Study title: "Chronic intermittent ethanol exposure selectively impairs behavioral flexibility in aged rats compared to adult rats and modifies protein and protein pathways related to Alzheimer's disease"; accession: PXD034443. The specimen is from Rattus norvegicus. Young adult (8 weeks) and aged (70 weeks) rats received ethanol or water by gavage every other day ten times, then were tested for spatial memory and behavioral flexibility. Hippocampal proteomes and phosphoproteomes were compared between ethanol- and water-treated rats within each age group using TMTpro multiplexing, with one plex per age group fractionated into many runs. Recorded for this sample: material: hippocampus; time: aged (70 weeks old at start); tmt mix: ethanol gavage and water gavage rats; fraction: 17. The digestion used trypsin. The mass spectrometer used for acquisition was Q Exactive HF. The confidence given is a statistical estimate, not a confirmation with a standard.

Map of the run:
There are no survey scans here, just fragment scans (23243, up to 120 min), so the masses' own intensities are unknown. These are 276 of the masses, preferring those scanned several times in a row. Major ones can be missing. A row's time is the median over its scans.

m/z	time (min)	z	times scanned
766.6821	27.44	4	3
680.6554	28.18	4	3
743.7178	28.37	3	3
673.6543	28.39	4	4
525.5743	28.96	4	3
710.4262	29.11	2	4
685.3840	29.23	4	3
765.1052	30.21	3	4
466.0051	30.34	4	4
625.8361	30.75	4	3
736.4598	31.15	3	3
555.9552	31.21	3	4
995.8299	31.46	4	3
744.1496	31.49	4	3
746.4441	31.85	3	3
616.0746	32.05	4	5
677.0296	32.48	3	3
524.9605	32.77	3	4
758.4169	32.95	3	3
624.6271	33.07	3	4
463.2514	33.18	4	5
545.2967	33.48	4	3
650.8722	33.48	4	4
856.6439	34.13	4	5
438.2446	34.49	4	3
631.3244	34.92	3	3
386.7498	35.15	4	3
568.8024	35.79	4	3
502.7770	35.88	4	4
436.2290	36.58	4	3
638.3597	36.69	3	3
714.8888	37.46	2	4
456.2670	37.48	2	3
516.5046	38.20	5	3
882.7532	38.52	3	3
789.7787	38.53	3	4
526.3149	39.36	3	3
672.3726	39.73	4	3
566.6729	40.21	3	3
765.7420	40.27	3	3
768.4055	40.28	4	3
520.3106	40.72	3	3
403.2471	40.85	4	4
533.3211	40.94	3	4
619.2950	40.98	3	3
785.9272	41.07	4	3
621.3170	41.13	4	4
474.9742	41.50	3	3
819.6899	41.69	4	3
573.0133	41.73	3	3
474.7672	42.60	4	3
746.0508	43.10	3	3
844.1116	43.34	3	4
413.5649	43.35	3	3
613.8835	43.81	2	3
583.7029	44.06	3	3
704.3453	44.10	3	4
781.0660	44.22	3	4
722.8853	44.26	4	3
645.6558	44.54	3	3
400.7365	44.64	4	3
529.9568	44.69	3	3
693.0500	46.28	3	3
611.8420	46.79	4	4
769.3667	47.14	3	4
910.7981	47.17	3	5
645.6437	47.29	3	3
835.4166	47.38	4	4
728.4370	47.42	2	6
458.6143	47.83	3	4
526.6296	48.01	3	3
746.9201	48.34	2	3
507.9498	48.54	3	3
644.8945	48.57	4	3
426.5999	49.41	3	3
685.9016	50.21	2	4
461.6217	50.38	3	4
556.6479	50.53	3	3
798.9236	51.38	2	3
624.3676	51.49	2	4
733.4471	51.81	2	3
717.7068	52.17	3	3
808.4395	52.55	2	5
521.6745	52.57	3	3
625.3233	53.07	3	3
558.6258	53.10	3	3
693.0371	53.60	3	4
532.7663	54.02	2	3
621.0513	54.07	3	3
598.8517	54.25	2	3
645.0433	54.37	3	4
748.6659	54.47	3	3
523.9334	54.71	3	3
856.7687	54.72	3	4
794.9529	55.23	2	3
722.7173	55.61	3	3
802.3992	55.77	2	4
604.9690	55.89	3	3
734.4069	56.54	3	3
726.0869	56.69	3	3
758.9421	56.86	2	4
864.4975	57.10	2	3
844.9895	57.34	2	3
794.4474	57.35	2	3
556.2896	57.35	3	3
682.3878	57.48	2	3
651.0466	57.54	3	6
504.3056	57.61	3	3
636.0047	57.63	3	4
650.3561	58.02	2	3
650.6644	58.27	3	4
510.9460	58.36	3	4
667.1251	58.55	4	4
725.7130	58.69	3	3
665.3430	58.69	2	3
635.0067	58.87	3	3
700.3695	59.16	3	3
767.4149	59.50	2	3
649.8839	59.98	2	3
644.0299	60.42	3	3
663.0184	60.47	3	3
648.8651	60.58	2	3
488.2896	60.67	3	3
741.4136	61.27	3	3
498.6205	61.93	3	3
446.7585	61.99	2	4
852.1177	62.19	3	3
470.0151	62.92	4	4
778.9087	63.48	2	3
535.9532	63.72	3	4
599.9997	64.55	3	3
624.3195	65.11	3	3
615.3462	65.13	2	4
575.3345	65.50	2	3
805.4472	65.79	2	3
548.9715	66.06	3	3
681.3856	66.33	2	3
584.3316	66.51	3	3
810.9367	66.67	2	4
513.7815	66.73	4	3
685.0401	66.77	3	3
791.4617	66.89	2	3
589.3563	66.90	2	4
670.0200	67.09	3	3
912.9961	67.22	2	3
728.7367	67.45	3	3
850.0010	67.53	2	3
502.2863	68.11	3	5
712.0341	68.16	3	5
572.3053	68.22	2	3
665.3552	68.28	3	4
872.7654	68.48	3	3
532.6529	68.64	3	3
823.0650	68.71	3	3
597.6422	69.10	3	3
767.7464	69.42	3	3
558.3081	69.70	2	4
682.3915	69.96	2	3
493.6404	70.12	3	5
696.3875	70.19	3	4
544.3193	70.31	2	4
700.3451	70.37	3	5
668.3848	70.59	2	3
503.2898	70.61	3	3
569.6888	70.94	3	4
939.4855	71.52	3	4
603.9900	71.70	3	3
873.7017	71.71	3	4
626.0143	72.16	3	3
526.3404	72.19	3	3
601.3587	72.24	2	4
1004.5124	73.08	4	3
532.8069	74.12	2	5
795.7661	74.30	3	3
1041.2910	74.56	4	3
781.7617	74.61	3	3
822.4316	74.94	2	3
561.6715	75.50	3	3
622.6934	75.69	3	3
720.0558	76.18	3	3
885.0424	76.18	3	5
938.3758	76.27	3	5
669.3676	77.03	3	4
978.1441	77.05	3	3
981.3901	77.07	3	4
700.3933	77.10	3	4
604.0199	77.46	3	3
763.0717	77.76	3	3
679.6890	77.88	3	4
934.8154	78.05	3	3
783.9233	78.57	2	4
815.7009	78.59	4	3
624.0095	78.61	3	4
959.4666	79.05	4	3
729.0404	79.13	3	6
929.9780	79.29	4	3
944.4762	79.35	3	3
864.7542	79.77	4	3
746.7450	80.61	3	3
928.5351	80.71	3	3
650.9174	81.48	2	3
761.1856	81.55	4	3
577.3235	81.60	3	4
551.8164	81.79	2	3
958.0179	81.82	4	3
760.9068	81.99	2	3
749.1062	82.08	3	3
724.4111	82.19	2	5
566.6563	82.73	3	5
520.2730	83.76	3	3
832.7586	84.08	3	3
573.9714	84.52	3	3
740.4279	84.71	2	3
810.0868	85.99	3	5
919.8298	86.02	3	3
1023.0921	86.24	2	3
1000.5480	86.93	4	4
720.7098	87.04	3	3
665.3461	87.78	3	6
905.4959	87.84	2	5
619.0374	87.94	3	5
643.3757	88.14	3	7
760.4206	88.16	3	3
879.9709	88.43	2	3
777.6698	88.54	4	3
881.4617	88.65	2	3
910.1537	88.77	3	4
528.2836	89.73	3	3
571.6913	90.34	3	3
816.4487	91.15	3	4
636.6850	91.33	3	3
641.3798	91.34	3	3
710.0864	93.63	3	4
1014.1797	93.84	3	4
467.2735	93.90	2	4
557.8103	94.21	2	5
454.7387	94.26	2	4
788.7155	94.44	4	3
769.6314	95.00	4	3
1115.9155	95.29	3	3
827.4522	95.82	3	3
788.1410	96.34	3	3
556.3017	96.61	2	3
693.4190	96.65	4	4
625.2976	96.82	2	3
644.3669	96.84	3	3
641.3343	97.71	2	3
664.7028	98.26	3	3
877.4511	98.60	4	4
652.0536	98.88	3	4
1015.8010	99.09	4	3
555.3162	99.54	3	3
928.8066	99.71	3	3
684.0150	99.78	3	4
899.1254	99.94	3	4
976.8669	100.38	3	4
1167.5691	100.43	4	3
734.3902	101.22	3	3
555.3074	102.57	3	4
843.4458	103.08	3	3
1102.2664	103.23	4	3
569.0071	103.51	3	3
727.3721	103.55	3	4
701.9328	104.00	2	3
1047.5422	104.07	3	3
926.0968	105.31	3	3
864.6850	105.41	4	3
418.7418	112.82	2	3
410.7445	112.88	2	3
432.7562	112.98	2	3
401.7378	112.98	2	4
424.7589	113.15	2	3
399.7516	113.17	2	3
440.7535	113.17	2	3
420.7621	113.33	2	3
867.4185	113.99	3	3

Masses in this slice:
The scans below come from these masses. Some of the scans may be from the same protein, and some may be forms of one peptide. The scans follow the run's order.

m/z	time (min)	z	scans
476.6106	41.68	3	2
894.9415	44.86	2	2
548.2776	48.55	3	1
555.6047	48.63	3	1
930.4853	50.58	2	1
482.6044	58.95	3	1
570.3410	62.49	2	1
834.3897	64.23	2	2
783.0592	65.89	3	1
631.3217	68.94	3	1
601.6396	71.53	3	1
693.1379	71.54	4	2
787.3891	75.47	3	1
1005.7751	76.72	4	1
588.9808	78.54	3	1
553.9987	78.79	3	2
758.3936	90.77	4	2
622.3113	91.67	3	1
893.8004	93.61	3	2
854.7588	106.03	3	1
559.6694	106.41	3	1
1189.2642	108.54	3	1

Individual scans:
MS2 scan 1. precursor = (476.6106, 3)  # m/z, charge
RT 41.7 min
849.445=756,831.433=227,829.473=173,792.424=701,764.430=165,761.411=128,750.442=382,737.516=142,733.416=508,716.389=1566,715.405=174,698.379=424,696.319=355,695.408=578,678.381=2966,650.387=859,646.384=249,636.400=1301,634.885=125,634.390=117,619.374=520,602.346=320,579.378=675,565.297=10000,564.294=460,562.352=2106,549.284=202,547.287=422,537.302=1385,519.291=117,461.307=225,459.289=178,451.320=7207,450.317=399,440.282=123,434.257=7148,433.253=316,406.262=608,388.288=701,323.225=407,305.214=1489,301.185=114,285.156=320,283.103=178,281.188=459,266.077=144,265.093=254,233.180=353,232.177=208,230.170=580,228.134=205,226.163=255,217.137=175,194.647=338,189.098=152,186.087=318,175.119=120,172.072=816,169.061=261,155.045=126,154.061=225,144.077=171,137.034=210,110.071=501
Explained peaks:
144.077 internal NG-28
172.072 internal NG
186.087 internal GQ
226.163 y1^2
228.134 internal LN
285.156 internal LNG
305.214 cleaved tag
406.262 a1
434.257 b1
451.320 y1
537.302 a2
547.287 b2-18
562.352 y2-17
565.297 b2
579.378 y2
619.374 y3-17
636.400 y3
650.387 a3
678.381 b3
733.416 y4-17
750.442 y4
764.430 a4
792.424 b4
831.433 b5-18
849.445 b5
Proposed peptide: (tmtpro)-EMLNGQK(tmtpro)
Probability: 99%
Could also be: nothing close

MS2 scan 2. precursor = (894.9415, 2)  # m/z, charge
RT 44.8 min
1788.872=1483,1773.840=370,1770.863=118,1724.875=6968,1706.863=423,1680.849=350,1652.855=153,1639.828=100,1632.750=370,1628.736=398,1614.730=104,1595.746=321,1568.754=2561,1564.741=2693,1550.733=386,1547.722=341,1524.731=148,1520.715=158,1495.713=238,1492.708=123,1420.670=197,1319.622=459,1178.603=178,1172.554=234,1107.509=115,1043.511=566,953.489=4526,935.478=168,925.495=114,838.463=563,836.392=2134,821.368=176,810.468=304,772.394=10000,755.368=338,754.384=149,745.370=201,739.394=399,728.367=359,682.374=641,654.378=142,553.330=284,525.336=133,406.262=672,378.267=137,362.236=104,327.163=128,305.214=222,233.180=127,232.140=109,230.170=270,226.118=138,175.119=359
Explained peaks:
175.119 y1
305.214 cleaved tag
378.267 a1
406.262 b1
525.336 a2
553.330 b2
654.378 a3
682.374 b3
739.394 b4
772.394 y7-64
810.468 a5
836.392 y7
838.463 b5
925.495 a6
935.478 b6-18
953.489 b6
1043.511 y10-64
1107.509 y10
1172.554 y11-64
1178.603 b8
1319.622 y12-64
1788.872 p
Proposed peptide: (tmtpro)-TFEGVDPQTTSM(ox)R
Probability: 99%
Could also be: nothing close

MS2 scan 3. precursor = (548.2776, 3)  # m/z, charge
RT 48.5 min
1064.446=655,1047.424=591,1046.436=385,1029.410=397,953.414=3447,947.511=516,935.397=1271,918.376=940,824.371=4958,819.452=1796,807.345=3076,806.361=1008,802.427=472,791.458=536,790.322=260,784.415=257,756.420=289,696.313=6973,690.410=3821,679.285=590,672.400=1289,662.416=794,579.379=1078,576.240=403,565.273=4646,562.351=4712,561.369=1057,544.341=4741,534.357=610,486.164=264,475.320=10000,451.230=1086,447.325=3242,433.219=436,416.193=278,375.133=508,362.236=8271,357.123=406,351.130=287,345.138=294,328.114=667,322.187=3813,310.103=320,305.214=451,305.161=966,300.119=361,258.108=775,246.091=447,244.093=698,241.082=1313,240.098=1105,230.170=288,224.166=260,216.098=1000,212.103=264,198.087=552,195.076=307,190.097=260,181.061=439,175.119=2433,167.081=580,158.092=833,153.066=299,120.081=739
Explained peaks:
120.081 Imm-F
158.092 y1-17
175.119 y1
198.087 internal SQ-18
216.098 internal SQ
240.098 internal QE-18
244.093 internal NE
246.091 internal MN
258.108 internal QE
305.161 y2-17
305.214 cleaved tag
322.187 y2
345.138 internal SQE
357.123 internal MNE-18
362.236 b1
375.133 internal MNE
433.219 y3-18
447.325 a2
451.230 y3
475.320 b2
534.357 a3
544.341 b3-18
562.351 b3
565.273 y4
576.240 y9-17^2
662.416 a4
672.400 b4-18
679.285 y5-17
690.410 b4
696.313 y5
791.458 a5
802.427 b5-17
806.361 y6-18
807.345 y6-17
819.452 b5
824.371 y6
935.397 y7-18
947.511 b6
953.414 y7
1064.446 y8-17
Proposed peptide: (tmtpro)-GISQEQMNEFR
Probability: 99%
Could also be: nothing close

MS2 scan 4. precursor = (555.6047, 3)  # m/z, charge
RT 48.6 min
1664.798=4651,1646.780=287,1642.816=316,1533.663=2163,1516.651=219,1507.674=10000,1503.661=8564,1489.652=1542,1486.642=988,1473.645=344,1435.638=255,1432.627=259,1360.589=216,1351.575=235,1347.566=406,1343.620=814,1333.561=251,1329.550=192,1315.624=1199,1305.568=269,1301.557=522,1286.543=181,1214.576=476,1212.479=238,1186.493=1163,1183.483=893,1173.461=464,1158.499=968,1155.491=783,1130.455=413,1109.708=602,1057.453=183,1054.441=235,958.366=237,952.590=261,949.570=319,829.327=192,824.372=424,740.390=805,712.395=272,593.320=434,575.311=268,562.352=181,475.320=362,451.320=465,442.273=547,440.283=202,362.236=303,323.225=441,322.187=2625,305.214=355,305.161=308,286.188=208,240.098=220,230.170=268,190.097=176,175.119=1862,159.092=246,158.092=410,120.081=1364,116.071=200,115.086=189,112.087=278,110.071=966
Against scan 3, the neutral mass is about 21.98 Da heavier. Recurring here: that scan's b1, b2, b3, y1, y2 and y6.
Explained peaks:
112.087 Imm-R-17
120.081 Imm-F
158.092 y1-17
175.119 y1
305.161 y2-17
305.214 cleaved tag
322.187 y2
362.236 b1
475.320 b2
562.352 b3
824.372 y6
958.366 y7-17
1173.461 y9-17
1214.576 b8
1286.543 y10-17
1315.624 a9
1343.620 b9
1664.798 p
Proposed peptide: (tmtpro)-GISQEQMNEFR and a sodium ion in place of a proton (+21.982 Da), position not fixed by the fragments
Probability: 90%
Could also be: nothing close

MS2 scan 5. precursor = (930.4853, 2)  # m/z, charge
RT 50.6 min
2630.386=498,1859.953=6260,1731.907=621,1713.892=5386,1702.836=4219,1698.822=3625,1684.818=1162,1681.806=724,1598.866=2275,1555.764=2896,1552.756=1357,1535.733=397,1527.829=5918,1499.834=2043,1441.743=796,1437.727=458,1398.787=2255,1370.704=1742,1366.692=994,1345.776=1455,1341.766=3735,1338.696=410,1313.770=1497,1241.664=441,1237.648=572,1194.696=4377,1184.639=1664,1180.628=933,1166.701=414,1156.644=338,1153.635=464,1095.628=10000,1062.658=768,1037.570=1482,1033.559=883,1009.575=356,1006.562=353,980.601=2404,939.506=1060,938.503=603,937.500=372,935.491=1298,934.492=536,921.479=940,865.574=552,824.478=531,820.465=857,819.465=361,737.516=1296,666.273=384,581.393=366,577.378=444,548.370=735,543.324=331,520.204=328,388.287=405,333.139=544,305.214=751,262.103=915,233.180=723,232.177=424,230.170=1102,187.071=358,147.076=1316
Explained peaks:
147.076 y1
187.071 internal GE
262.103 y2
305.214 cleaved tag
333.139 y3
666.273 y6
737.516 b1
865.574 b2
921.479 p-18^2
980.601 b3
1095.628 b4
1166.701 a5
1194.696 b5
1313.770 a6
1341.766 b6
1398.787 b7
1499.834 a8
1527.829 b8
1598.866 b9
1713.892 b10
1859.953 p
Proposed peptide: (tmtpro)-K(tmtpro)QN(deam)DVFGEADQ
Probability: 99%
Could also be: nothing close

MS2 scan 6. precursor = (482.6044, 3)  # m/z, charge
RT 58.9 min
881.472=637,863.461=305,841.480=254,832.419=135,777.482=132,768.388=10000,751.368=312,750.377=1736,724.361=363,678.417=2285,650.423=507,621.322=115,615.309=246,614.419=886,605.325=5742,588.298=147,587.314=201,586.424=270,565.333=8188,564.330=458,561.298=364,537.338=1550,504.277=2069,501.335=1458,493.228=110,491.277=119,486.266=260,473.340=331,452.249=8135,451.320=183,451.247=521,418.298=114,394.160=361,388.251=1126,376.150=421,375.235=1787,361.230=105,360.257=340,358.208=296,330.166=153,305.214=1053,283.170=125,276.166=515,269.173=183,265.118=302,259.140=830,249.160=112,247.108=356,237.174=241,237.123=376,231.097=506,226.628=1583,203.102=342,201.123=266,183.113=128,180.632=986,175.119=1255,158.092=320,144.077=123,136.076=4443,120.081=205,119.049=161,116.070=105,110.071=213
Explained peaks:
136.076 Imm-Y
158.092 y1-17
175.119 y1
183.113 internal VT-18
201.123 internal VT
203.102 internal TE-28
231.097 internal TE
237.123 internal YT-28
247.108 internal YT-18
259.140 y2-17
265.118 internal YT
276.166 y2
305.214 cleaved tag
330.166 internal TEV
358.208 y3-17
375.235 y3
376.150 internal YTE-18
394.160 internal YTE
452.249 b1
486.266 y4-18
493.228 internal YTEV
501.335 b2-64
504.277 y4
537.338 a2
565.333 b2
587.314 y5-18
588.298 y5-17
605.325 y5
614.419 b3-64
650.423 a3
678.417 b3
750.377 y6-18
751.368 y6-17
768.388 y6
777.482 b4-64
841.480 b4
863.461 y7-18
881.472 y7
Proposed peptide: (tmtpro)-M(ox)LLYTEVTR
Probability: 99%
Could also be: nothing close

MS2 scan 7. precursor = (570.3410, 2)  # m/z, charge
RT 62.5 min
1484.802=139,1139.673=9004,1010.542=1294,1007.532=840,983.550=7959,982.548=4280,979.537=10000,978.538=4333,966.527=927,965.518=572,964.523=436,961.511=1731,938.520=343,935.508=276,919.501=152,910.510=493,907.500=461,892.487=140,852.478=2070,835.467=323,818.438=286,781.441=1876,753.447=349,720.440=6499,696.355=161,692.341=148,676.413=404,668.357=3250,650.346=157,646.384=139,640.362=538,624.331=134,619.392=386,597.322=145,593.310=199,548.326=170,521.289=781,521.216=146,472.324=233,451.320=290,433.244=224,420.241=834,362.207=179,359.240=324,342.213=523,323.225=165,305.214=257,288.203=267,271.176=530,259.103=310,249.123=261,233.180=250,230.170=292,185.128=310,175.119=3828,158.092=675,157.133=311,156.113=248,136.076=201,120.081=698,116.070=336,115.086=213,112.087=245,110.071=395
Explained peaks:
112.087 Imm-R-17
120.081 Imm-F
158.092 y1-17
175.119 y1
271.176 y2-17
288.203 y2
305.214 cleaved tag
342.213 y3-17
359.240 y3
362.207 internal TFI
420.241 b1
433.244 internal TFIA
472.324 y4
521.289 b2
619.392 y5
640.362 a3
650.346 b3-18
668.357 b3
720.440 y6
753.447 a4
781.441 b4
852.478 b5
1139.673 p
Proposed peptide: (tmtpro)-DTFIALR
Probability: 99%
Could also be: nothing close

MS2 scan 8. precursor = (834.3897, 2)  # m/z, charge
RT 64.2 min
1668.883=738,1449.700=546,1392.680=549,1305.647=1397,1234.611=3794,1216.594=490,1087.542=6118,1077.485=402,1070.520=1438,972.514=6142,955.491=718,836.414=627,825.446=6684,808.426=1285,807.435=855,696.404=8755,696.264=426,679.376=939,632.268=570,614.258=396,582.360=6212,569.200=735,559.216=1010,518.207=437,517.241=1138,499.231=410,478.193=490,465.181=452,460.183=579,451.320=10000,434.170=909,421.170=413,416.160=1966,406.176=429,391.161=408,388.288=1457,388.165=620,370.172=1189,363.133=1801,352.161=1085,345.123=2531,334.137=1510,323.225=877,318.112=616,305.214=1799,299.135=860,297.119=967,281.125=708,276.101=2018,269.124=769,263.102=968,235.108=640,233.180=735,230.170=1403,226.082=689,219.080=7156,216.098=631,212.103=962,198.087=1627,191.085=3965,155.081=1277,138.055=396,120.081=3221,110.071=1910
Explained peaks:
120.081 Imm-F
155.081 b2-64
191.085 a2
198.087 internal AGS-18
212.103 b3-64
216.098 internal AGS
219.080 b2
235.108 internal FD-28
263.102 internal FD
276.101 b3
299.135 b4-64
305.214 cleaved tag
334.137 internal AFD
345.123 b4-18
363.133 b4
370.172 b5-64
391.161 internal FEN
406.176 a5
416.160 b5-18
421.170 internal SAFD
434.170 b5
451.320 y1
517.241 b6-64
582.360 y2
632.268 b7-64
679.376 y3-17
696.264 b7
696.404 y3
807.435 y4-18
808.426 y4-17
825.446 y4
955.491 y5-17
972.514 y5
1070.520 y6-17
1087.542 y6
1216.594 y7-18
1234.611 y7
1305.647 y8
1392.680 y9
1449.700 y10
Proposed peptide: M(ox)AGSAFDFENMK(tmtpro)
Probability: 99%
Could also be: nothing close

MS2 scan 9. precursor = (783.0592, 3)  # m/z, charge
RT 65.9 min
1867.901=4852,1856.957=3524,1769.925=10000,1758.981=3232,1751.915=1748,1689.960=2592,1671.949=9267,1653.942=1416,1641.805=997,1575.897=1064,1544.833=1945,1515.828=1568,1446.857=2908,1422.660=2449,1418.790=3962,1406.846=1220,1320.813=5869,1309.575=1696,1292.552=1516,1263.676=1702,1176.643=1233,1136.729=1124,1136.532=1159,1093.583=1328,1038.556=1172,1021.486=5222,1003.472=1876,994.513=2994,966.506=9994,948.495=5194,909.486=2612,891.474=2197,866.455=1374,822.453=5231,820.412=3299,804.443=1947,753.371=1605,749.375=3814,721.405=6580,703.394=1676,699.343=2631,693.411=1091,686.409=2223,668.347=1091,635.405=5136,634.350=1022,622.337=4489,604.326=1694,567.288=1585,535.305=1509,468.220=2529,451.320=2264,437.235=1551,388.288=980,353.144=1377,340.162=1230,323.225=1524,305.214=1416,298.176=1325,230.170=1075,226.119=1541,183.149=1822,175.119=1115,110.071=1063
Explained peaks:
305.214 cleaved tag
634.350 b3
699.343 y6
749.375 b4
820.412 b5
1003.472 b7-18
1021.486 b7
1292.552 b9-17
1309.575 b9
1422.660 b10
Proposed peptide: (tmtpro)-NTNDANSC(cam)QIIIPQNQVN
Probability: 90%
Could also be: nothing close

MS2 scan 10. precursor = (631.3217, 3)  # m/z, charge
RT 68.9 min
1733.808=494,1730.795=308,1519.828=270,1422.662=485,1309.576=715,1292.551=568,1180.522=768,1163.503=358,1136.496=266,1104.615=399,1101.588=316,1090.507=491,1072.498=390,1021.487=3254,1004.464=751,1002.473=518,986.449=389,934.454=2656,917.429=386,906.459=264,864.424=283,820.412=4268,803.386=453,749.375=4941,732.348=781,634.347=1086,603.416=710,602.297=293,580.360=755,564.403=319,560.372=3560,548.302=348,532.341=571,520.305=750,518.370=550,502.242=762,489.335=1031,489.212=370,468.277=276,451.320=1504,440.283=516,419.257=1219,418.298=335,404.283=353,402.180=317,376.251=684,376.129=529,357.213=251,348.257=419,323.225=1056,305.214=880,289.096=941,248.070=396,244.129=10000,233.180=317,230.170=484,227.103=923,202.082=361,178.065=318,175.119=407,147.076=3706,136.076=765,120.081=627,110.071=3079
Against scan 9, this peptide measures about 455.21 Da lighter. Shared peaks include scan 9's b3, b4, b5, b7, b9 and b10. Shifted by that mass: that scan's y6 to 244.129 (y2 here).
Explained peaks:
147.076 y1
202.082 internal NS
227.103 y2-17
244.129 y2
248.070 internal SC(cam)
289.096 internal C(cam)Q
305.214 cleaved tag
357.213 y3
376.129 internal SC(cam)Q
402.180 internal C(cam)QI
419.257 b1
489.212 internal SC(cam)QI
520.305 b2
634.347 b3
732.348 b4-17
749.375 b4
803.386 b5-17
820.412 b5
906.459 a6
917.429 b6-17
934.454 b6
1004.464 b7-17
1021.487 b7
1163.503 b8-18
1292.551 b9-17
1309.576 b9
1422.662 b10
Proposed peptide: (tmtpro)-NTNDANSC(cam)QIIIPQ
Probability: 99%
Could also be: nothing close

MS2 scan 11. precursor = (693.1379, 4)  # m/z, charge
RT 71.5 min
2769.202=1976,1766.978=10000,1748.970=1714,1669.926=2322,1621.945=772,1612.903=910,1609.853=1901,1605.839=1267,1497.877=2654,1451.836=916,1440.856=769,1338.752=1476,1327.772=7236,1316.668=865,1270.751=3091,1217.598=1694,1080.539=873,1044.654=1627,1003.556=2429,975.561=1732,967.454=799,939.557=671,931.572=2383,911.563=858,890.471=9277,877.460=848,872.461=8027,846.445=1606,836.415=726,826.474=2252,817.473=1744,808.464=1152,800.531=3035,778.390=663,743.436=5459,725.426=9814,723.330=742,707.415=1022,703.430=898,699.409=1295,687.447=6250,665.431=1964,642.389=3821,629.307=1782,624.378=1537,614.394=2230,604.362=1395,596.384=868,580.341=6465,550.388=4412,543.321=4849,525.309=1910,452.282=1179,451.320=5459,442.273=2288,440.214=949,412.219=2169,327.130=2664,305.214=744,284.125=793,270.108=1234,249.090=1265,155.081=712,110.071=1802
Explained peaks:
110.071 Imm-H
155.081 internal PG
249.090 internal TM(ox)
270.108 internal PGD
284.125 internal GPE
305.214 cleaved tag
327.130 internal PGDG
440.214 internal PGDGI
442.273 b1
451.320 y1
525.309 b2-18
543.321 b2
550.388 y2
614.394 a3
624.378 b3-18
642.389 b3
687.447 y3
725.426 b4-18
743.436 b4
800.531 y4
826.474 b5-64
872.461 b5-18
890.471 b5
931.572 y5
939.557 b6-64
975.561 a6
1003.556 b6
1044.654 y6
1270.751 y8
1327.772 y9
1440.856 y10
1497.877 y11
1612.903 y12
1669.926 y13
1748.970 y14-18
1766.978 y14
Proposed peptide: (tmtpro)-HTVTM(ox)IPGDGIGPELMLHVK(tmtpro)
Probability: 99%
Could also be: nothing close

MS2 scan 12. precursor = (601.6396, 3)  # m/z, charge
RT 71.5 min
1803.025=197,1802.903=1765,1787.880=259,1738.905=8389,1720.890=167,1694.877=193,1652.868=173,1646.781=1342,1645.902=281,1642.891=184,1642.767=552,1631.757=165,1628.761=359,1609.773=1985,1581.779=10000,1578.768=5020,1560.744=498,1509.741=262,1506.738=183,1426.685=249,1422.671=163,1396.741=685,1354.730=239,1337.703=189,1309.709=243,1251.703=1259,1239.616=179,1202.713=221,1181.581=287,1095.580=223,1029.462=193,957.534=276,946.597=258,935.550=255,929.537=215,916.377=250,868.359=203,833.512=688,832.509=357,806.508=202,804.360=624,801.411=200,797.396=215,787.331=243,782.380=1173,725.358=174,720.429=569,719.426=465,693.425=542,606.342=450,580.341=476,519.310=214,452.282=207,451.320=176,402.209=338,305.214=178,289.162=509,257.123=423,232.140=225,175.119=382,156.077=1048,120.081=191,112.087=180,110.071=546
Explained peaks:
112.087 Imm-R-17
120.081 Imm-F
175.119 y1
232.140 y2
305.214 cleaved tag
402.209 y4-64
452.282 b1
580.341 b2
693.425 b3
725.358 y7-64
782.380 y8-64
806.508 b4
929.537 a5
957.534 b5
1309.709 a9
1337.703 b9
1802.903 p
Proposed peptide: (tmtpro)-FQLLEGPPESM(ox)GR + a sodium ion in place of a proton (+21.982 Da) (site open)
Probability: 40%
Could also be: nothing close

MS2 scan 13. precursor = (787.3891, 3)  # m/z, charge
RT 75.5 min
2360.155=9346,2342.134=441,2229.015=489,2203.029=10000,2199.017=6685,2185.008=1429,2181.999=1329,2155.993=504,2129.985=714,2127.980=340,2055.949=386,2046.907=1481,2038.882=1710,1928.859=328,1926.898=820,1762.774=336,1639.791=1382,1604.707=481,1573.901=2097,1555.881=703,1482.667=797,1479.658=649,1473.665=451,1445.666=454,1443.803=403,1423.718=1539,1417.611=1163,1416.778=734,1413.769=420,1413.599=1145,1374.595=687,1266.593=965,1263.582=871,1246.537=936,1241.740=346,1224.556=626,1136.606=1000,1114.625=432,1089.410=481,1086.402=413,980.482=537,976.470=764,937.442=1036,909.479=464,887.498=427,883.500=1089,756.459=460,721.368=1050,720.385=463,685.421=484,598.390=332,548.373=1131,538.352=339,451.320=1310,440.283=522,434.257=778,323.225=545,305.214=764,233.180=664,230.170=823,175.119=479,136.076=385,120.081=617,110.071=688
Explained peaks:
120.081 Imm-F
305.214 cleaved tag
434.257 b1
451.320 y1
598.390 y2
685.421 y3
721.368 b4
756.459 y4
887.498 y5
937.442 b6
1114.625 y7
1246.537 b9
1374.595 b10
1423.718 y10
1445.666 a11
1473.665 b11
1604.707 b12
1639.791 y12
1762.774 b14
1926.898 y15
2360.155 p
Proposed peptide: (tmtpro)-ETADTDTADQVMASFK(tmtpro) and a sodium ion in place of a proton (+21.982 Da), position not fixed by the fragments
Probability: 90%
Could also be: nothing close

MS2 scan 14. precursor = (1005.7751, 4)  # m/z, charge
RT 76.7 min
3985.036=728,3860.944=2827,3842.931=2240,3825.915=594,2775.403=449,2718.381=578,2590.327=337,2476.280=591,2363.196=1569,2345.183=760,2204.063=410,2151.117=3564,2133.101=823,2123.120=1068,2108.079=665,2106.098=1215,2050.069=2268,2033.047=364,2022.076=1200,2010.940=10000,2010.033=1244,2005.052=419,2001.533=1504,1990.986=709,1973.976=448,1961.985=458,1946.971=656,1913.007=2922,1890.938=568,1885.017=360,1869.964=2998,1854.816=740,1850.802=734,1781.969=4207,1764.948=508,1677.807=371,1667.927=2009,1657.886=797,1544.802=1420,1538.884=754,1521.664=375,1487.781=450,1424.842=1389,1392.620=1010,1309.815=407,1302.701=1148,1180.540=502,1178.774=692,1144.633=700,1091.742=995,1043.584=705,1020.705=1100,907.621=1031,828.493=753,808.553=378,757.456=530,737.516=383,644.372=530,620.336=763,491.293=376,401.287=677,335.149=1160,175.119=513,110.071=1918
Explained peaks:
110.071 Imm-H
175.119 y1
401.287 y3
644.372 y5
737.516 b1
757.456 y6
808.553 b2
828.493 y7
907.621 b3
1020.705 b4
1043.584 y9
1091.742 b5
1144.633 y10
1178.774 b6
1302.701 y12
1309.815 b7
1424.842 b8
1487.781 y14
1538.884 b9
1544.802 y15
1657.886 y16
1667.927 b10
1764.948 b11-17
1781.969 b11
1869.964 y18
1885.017 a12
1913.007 b12
2022.076 a13
2033.047 b13-17
2050.069 b13
2108.079 y20
2123.120 a14
2133.101 b14-18
2151.117 b14
2345.183 b16-18
2363.196 b16
2476.280 b17
2590.327 b19
2718.381 b20
2775.403 b21
Proposed peptide: (tmtpro)-K(tmtpro)AVLASMDNENMHTPDIGGQGTTSQAIQDIIR
Probability: 99%
Could also be: nothing close

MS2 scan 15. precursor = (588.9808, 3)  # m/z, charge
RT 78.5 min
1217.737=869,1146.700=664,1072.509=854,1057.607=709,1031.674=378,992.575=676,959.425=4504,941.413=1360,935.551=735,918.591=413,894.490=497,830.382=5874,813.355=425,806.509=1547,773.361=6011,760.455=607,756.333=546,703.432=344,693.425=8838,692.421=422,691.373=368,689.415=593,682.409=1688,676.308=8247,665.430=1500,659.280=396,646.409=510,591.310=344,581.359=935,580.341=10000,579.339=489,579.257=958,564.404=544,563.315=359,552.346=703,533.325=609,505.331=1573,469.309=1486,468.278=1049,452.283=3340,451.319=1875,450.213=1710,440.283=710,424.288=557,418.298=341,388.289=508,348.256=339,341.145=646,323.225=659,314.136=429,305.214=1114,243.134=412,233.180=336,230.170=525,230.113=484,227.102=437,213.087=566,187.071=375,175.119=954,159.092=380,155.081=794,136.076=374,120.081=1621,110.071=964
Explained peaks:
120.081 Imm-F
155.081 internal GP
175.119 y1
187.071 internal EG
227.102 internal PE
243.134 internal LE
305.214 cleaved tag
314.136 internal PES
424.288 a1
450.213 y4
452.283 b1
552.346 a2
563.315 b2-17
579.257 y5
580.341 b2
659.280 y6-17
665.430 a3
676.308 y6
693.425 b3
756.333 y7-17
773.361 y7
806.509 b4
813.355 y8-17
830.382 y8
935.551 b5
941.413 y9-18
959.425 y9
992.575 b6
1072.509 y10
Proposed peptide: (tmtpro)-FQLLEGPPESMGR
Probability: 99%
Could also be: nothing close

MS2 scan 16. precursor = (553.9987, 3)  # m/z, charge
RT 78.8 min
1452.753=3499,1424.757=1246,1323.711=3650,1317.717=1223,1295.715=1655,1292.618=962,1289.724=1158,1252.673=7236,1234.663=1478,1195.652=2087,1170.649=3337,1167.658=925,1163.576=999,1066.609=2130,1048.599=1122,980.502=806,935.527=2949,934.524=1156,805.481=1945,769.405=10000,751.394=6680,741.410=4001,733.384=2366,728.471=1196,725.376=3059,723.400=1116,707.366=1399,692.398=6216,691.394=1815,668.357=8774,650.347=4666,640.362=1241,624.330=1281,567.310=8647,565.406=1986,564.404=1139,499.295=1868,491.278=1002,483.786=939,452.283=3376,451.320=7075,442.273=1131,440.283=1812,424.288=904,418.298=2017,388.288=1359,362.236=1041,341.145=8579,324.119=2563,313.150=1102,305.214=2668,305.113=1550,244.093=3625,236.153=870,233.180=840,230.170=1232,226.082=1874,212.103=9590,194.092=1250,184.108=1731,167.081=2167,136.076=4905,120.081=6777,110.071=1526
Explained peaks:
136.076 Imm-Y
305.214 cleaved tag
418.298 b1
451.320 y1
564.404 y2
691.394 b4
1066.609 y6-18
1167.658 y7-18
Proposed peptide: (tmtpro)-LGTDLEYLK(tmtpro)
Probability: 90%
Could also be: nothing close

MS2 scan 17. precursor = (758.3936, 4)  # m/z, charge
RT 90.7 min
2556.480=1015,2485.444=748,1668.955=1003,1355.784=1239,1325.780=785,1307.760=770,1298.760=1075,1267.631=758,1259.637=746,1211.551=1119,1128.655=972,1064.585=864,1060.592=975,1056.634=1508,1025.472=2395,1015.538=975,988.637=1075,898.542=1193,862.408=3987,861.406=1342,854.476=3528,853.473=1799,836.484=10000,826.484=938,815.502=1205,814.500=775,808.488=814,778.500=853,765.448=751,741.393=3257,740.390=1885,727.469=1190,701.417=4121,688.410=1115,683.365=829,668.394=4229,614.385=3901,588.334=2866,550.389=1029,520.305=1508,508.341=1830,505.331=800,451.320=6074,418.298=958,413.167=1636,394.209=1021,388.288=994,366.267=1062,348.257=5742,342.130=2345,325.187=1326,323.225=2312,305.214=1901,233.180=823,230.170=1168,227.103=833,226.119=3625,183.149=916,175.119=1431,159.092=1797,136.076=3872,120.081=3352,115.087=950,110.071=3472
Explained peaks:
120.081 Imm-F
136.076 Imm-Y
305.214 cleaved tag
342.130 internal PED
413.167 internal PEDA
451.320 y1
520.305 b2
614.385 y2
683.365 b3
727.469 y3
740.390 b4
853.473 b5
Proposed peptide: (tmtpro)-SQYGLPEDAIVYC(cam)NFNQLYK(tmtpro)
Probability: 90%
Could also be: nothing close

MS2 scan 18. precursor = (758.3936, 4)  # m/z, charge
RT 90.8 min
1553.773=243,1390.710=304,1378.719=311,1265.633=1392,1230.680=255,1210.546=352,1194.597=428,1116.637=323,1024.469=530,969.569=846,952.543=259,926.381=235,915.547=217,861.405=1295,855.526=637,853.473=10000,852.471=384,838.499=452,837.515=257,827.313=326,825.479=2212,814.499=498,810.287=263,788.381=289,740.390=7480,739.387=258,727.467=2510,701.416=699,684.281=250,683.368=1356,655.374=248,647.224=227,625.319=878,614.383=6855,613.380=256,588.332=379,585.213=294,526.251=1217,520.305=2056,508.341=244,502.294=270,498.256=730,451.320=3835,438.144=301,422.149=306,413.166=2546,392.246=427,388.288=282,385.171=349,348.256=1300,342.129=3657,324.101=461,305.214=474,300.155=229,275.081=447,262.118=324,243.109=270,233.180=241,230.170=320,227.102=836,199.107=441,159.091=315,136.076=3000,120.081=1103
Same precursor as scan 17 and at about the same time. Shared peaks include scan 17's b2, b3, b4, b5, y1, y2 and y3.
Explained peaks:
120.081 Imm-F
136.076 Imm-Y
199.107 internal PE-28
227.102 internal PE
243.109 internal NQ
262.118 internal NF
275.081 internal C(cam)N
300.155 internal DAI
305.214 cleaved tag
324.101 internal YC(cam)
342.129 internal PED
392.246 b1
413.166 internal PEDA
422.149 internal C(cam)NF
438.144 internal YC(cam)N
451.320 y1
502.294 b2-18
520.305 b2
526.251 internal PEDAI
585.213 internal YC(cam)NF
614.383 y2
625.319 internal PEDAIV
655.374 a3
683.368 b3
727.467 y3
740.390 b4
825.479 a5
837.515 y4-18
838.499 y4-17
853.473 b5
855.526 y4
952.543 y5-17
969.569 y5
1116.637 y6
1194.597 b8
1230.680 y7
1265.633 b9
1378.719 b10
1390.710 y8
1553.773 y9
Proposed peptide: (tmtpro)-SQYGLPEDAIVYC(cam)NFNQLYK(tmtpro)
Probability: 99%
Could also be: nothing close

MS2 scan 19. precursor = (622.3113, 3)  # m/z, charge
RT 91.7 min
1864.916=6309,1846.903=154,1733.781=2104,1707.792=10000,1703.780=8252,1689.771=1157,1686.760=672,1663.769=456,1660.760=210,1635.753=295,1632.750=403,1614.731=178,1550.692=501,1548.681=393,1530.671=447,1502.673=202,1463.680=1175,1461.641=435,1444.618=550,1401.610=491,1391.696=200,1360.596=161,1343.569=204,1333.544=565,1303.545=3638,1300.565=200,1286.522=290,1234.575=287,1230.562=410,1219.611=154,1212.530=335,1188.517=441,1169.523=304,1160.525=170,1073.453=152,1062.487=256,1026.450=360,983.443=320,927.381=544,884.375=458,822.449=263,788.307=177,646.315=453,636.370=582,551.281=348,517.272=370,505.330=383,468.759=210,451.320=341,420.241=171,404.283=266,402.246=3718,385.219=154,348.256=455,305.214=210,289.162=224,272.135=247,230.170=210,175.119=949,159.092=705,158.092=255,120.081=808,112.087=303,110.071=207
Explained peaks:
112.087 Imm-R-17
120.081 Imm-F
158.092 y1-17
159.092 Imm-W
175.119 y1
272.135 y3-17
289.162 y3
305.214 cleaved tag
385.219 y4-17
402.246 y4
404.283 b1
505.330 b2
517.272 y5
636.370 b3
646.315 y6
822.449 b4
927.381 y8-17
1026.450 y9-17
1212.530 y10-17
1219.611 b7
1343.569 y11-17
1360.596 y11
1444.618 y12-17
1461.641 y12
1463.680 b9
1864.916 p
Proposed peptide: (tmtpro)-VTMWVFEEDIGGR with a sodium ion in place of a proton (+21.982 Da); the site is not settled
Probability: 90%
Could also be: nothing close

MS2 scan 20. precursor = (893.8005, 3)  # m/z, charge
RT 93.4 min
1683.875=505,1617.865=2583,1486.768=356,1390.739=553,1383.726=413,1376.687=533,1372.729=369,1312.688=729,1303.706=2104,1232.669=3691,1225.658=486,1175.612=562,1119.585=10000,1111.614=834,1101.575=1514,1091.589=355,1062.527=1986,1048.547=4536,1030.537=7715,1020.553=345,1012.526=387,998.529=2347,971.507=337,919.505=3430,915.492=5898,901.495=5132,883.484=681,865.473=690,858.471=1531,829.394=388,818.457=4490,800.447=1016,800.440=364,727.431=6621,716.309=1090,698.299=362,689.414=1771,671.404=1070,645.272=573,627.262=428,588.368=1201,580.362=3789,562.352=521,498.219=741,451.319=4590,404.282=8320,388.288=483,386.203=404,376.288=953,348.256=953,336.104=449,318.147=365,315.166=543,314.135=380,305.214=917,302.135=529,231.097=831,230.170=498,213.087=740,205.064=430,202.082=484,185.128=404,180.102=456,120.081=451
Explained peaks:
120.081 Imm-F
185.128 internal AL
202.082 internal SN
205.064 internal M(ox)G
213.087 internal TE-18
231.097 internal TE
302.135 internal TEA
305.214 cleaved tag
315.166 internal SNL
318.147 internal LM(ox)G
336.104 internal M(ox)GM
376.288 a1
386.203 internal LASN
404.282 b1
451.319 y1
562.352 y2-18
580.362 y2
588.368 b3
645.272 internal PSTETE
671.404 b4-18
689.414 b4
727.431 y3
800.447 b5-18
818.457 b5
858.471 y4
901.495 b6-18
915.492 y5
919.505 b6
998.529 y6-64
1020.553 a7
1030.537 b7-18
1048.547 b7
1062.527 y6
1091.589 a8
1101.575 b8-18
1111.614 y7-64
1119.585 b8
1175.612 y7
1225.658 y8-64
1232.669 b9
1303.706 b10
1312.688 y9-64
1372.729 b11-18
1376.687 y9
1383.726 y10-64
1390.739 b11
1486.768 b12-18
1617.865 b13
Proposed peptide: (tmtpro)-VPSTETEALASNLM(ox)GMFEK(tmtpro)
Probability: 99%
Could also be: nothing close

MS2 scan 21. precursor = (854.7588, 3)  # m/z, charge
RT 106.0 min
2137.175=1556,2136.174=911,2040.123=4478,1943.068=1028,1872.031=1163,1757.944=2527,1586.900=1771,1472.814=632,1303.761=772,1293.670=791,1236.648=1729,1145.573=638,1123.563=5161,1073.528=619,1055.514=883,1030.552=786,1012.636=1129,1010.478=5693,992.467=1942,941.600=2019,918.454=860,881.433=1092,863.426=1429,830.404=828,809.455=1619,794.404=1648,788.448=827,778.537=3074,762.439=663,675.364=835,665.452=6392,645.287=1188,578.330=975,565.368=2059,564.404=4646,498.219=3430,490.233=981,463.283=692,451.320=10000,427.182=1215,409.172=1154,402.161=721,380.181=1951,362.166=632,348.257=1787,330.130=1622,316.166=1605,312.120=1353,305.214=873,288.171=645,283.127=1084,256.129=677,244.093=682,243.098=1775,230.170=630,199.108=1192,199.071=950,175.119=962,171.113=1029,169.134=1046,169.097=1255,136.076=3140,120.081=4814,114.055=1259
Explained peaks:
120.081 Imm-F
136.076 Imm-Y
283.127 y2
305.214 cleaved tag
380.181 y3
490.233 y4-18
578.330 b2
794.404 b4
863.426 b5-18
881.433 b5
992.467 b6-18
1010.478 b6
1123.563 b7
1236.648 b8
1293.670 b9
Proposed peptide: (tmtpro)-C(cam)LSESELIGELSADFVQPTY
Probability: 90%
Could also be: nothing close

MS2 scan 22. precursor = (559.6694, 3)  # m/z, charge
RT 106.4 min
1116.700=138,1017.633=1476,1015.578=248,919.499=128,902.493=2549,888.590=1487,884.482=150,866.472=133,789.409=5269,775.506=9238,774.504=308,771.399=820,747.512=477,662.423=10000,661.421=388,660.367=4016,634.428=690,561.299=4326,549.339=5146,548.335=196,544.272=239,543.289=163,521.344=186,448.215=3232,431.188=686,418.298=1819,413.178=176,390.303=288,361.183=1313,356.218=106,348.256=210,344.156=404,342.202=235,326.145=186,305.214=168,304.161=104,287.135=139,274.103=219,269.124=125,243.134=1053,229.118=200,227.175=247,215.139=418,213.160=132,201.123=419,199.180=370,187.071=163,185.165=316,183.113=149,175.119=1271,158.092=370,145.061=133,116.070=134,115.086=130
Explained peaks:
145.061 internal SG
158.092 y1-17
175.119 y1
183.113 internal IS-18
185.165 internal VI-28
187.071 internal GE
199.180 internal LL-28
201.123 internal IS
213.160 internal VI
215.139 internal LE-28
227.175 internal LL
229.118 internal EV
243.134 internal LE
274.103 internal SGE
287.135 y2-17
304.161 y2
305.214 cleaved tag
342.202 internal LEV
344.156 y3-17
356.218 internal LLE
361.183 y3
390.303 a1
418.298 b1
431.188 y4-17
448.215 y4
521.344 a2
543.289 y5-18
544.272 y5-17
549.339 b2
561.299 y5
634.428 a3
660.367 y6
662.423 b3
747.512 a4
771.399 y7-18
775.506 b4
789.409 y7
884.482 y8-18
888.590 b5
902.493 y8
1015.578 y9
1017.633 b6
1116.700 b7
Proposed peptide: (tmtpro)-LMLLLEVISGER
Probability: 99%
Could also be: nothing close

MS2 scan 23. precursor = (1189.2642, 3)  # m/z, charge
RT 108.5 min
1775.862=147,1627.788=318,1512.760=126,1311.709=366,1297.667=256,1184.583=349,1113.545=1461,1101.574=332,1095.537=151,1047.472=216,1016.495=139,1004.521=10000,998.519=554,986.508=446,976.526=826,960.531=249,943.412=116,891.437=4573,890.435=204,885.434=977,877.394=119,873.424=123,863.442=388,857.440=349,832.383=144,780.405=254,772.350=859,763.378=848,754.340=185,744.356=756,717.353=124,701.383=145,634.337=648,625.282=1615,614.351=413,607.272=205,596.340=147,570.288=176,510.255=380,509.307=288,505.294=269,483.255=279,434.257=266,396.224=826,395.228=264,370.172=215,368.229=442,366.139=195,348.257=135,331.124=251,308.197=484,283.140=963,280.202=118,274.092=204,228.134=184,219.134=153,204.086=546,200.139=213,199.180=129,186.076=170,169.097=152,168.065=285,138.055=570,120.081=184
Explained peaks:
120.081 Imm-F
169.097 internal PA
200.139 internal NI-28
219.134 y2
228.134 internal NI
283.140 internal PAN
308.197 internal LPP
331.124 internal SQD
370.172 internal SPAN
395.228 internal PPLS
396.224 internal PANI
434.257 b1
505.294 b2
509.307 internal PANIL
510.255 internal PPLSD
596.340 y6-18
614.351 y6
625.282 internal PPLSDD
634.337 b3
701.383 y7
763.378 b4
863.442 a5
873.424 b5-18
891.437 b5
976.526 a6
986.508 b6-18
1004.521 b6
1101.574 b7
1311.709 b9
1775.862 b13
Proposed peptide: (tmtpro)-EAEEQLPPLSDDFLLDALSQDFSSPANILS
Probability: 90%
Could also be: nothing close

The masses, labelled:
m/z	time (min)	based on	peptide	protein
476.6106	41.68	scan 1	(tmtpro)-EMLNGQK(tmtpro)	Gpd1
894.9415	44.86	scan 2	(tmtpro)-TFEGVDPQTTSM(ox)R	Gdi1
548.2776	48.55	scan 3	(tmtpro)-GISQEQMNEFR	Actn1
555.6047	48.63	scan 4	(tmtpro)-GISQEQMNEFR, carrying a sodium ion in place of a proton (+21.982 Da) at an undetermined site	Actn1
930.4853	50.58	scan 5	(tmtpro)-K(tmtpro)QN(deam)DVFGEADQ	Gdi1
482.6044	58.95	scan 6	(tmtpro)-M(ox)LLYTEVTR	Gdi1
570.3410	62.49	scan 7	(tmtpro)-DTFIALR	Agl
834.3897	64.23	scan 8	M(ox)AGSAFDFENMK(tmtpro)	Gdi1
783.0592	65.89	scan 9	(tmtpro)-NTNDANSC(cam)QIIIPQNQVN	Gdi1 (or a close relative)
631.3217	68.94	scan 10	(tmtpro)-NTNDANSC(cam)QIIIPQ	Gdi1 (or a close relative)
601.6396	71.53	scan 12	(tmtpro)-FQLLEGPPESM(ox)GR, carrying a sodium ion in place of a proton (+21.982 Da) at an undetermined site (only a guess)	Gdi1, if the peptide is right
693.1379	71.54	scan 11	(tmtpro)-HTVTM(ox)IPGDGIGPELMLHVK(tmtpro)	Idh3g
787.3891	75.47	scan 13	(tmtpro)-ETADTDTADQVMASFK(tmtpro) plus a sodium ion in place of a proton (+21.982 Da), site not determined	Actn1
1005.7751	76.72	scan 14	(tmtpro)-K(tmtpro)AVLASMDNENMHTPDIGGQGTTSQAIQDIIR	Idh3g
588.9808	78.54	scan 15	(tmtpro)-FQLLEGPPESMGR	Gdi1
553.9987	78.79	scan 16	(tmtpro)-LGTDLEYLK(tmtpro)	Ogt
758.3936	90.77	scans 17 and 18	(tmtpro)-SQYGLPEDAIVYC(cam)NFNQLYK(tmtpro)	Ogt
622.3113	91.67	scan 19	(tmtpro)-VTMWVFEEDIGGR with a sodium ion in place of a proton (+21.982 Da); the site is not settled	Gpd1
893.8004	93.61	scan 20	(tmtpro)-VPSTETEALASNLM(ox)GMFEK(tmtpro)	Gdi1
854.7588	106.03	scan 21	(tmtpro)-C(cam)LSESELIGELSADFVQPTY	Cast
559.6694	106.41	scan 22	(tmtpro)-LMLLLEVISGER	Actn1 (or a close relative)
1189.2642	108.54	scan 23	(tmtpro)-EAEEQLPPLSDDFLLDALSQDFSSPANILS	Cast

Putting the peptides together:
- Scans 1 and 19: 2 peptides of Glycerol-3-phosphate dehydrogenase [NAD(+)], cytoplasmic (Gpd1, O35077). These scans cover residues 36-48 and 290-296 of its 349 residues.
- Scans 2, 5, 6, 8, 9, 10, 15 and 20: 8 peptides of Rab GDP dissociation inhibitor alpha (Gdi1, P50398). These scans cover residues 56-68, 90-98, 119-137, 157-169, 310-327, 424-435 and 437-447 of its 447 residues. 2 of the peptides could also come from a close relative. Scan 12 may belong here too.
- Scans 3, 4, 13 and 22: 3 peptides of Alpha-actinin-1 (Actn1, Q9Z1P2). These scans cover residues 65-76, 742-752 and 819-834 of its 892 residues. 1 of the peptides could also come from a close relative.
- Scans 11 and 14: 2 peptides of Isocitrate dehydrogenase [NAD] subunit gamma 1, mitochondrial (Idh3g, P41565). These scans cover residues 55-74 and 350-381 of its 393 residues.
- Scans 16, 17 and 18: 2 peptides of UDP-N-acetylglucosamine--peptide N-acetylglucosaminyltransferase 110 kDa subunit (Ogt, P56558). These scans cover residues 823-842 and 973-981 of its 1036 residues.
- Scans 21 and 23: 2 peptides of Calpastatin (Cast, P27321). These scans cover residues 399-418 and 503-532 of its 713 residues.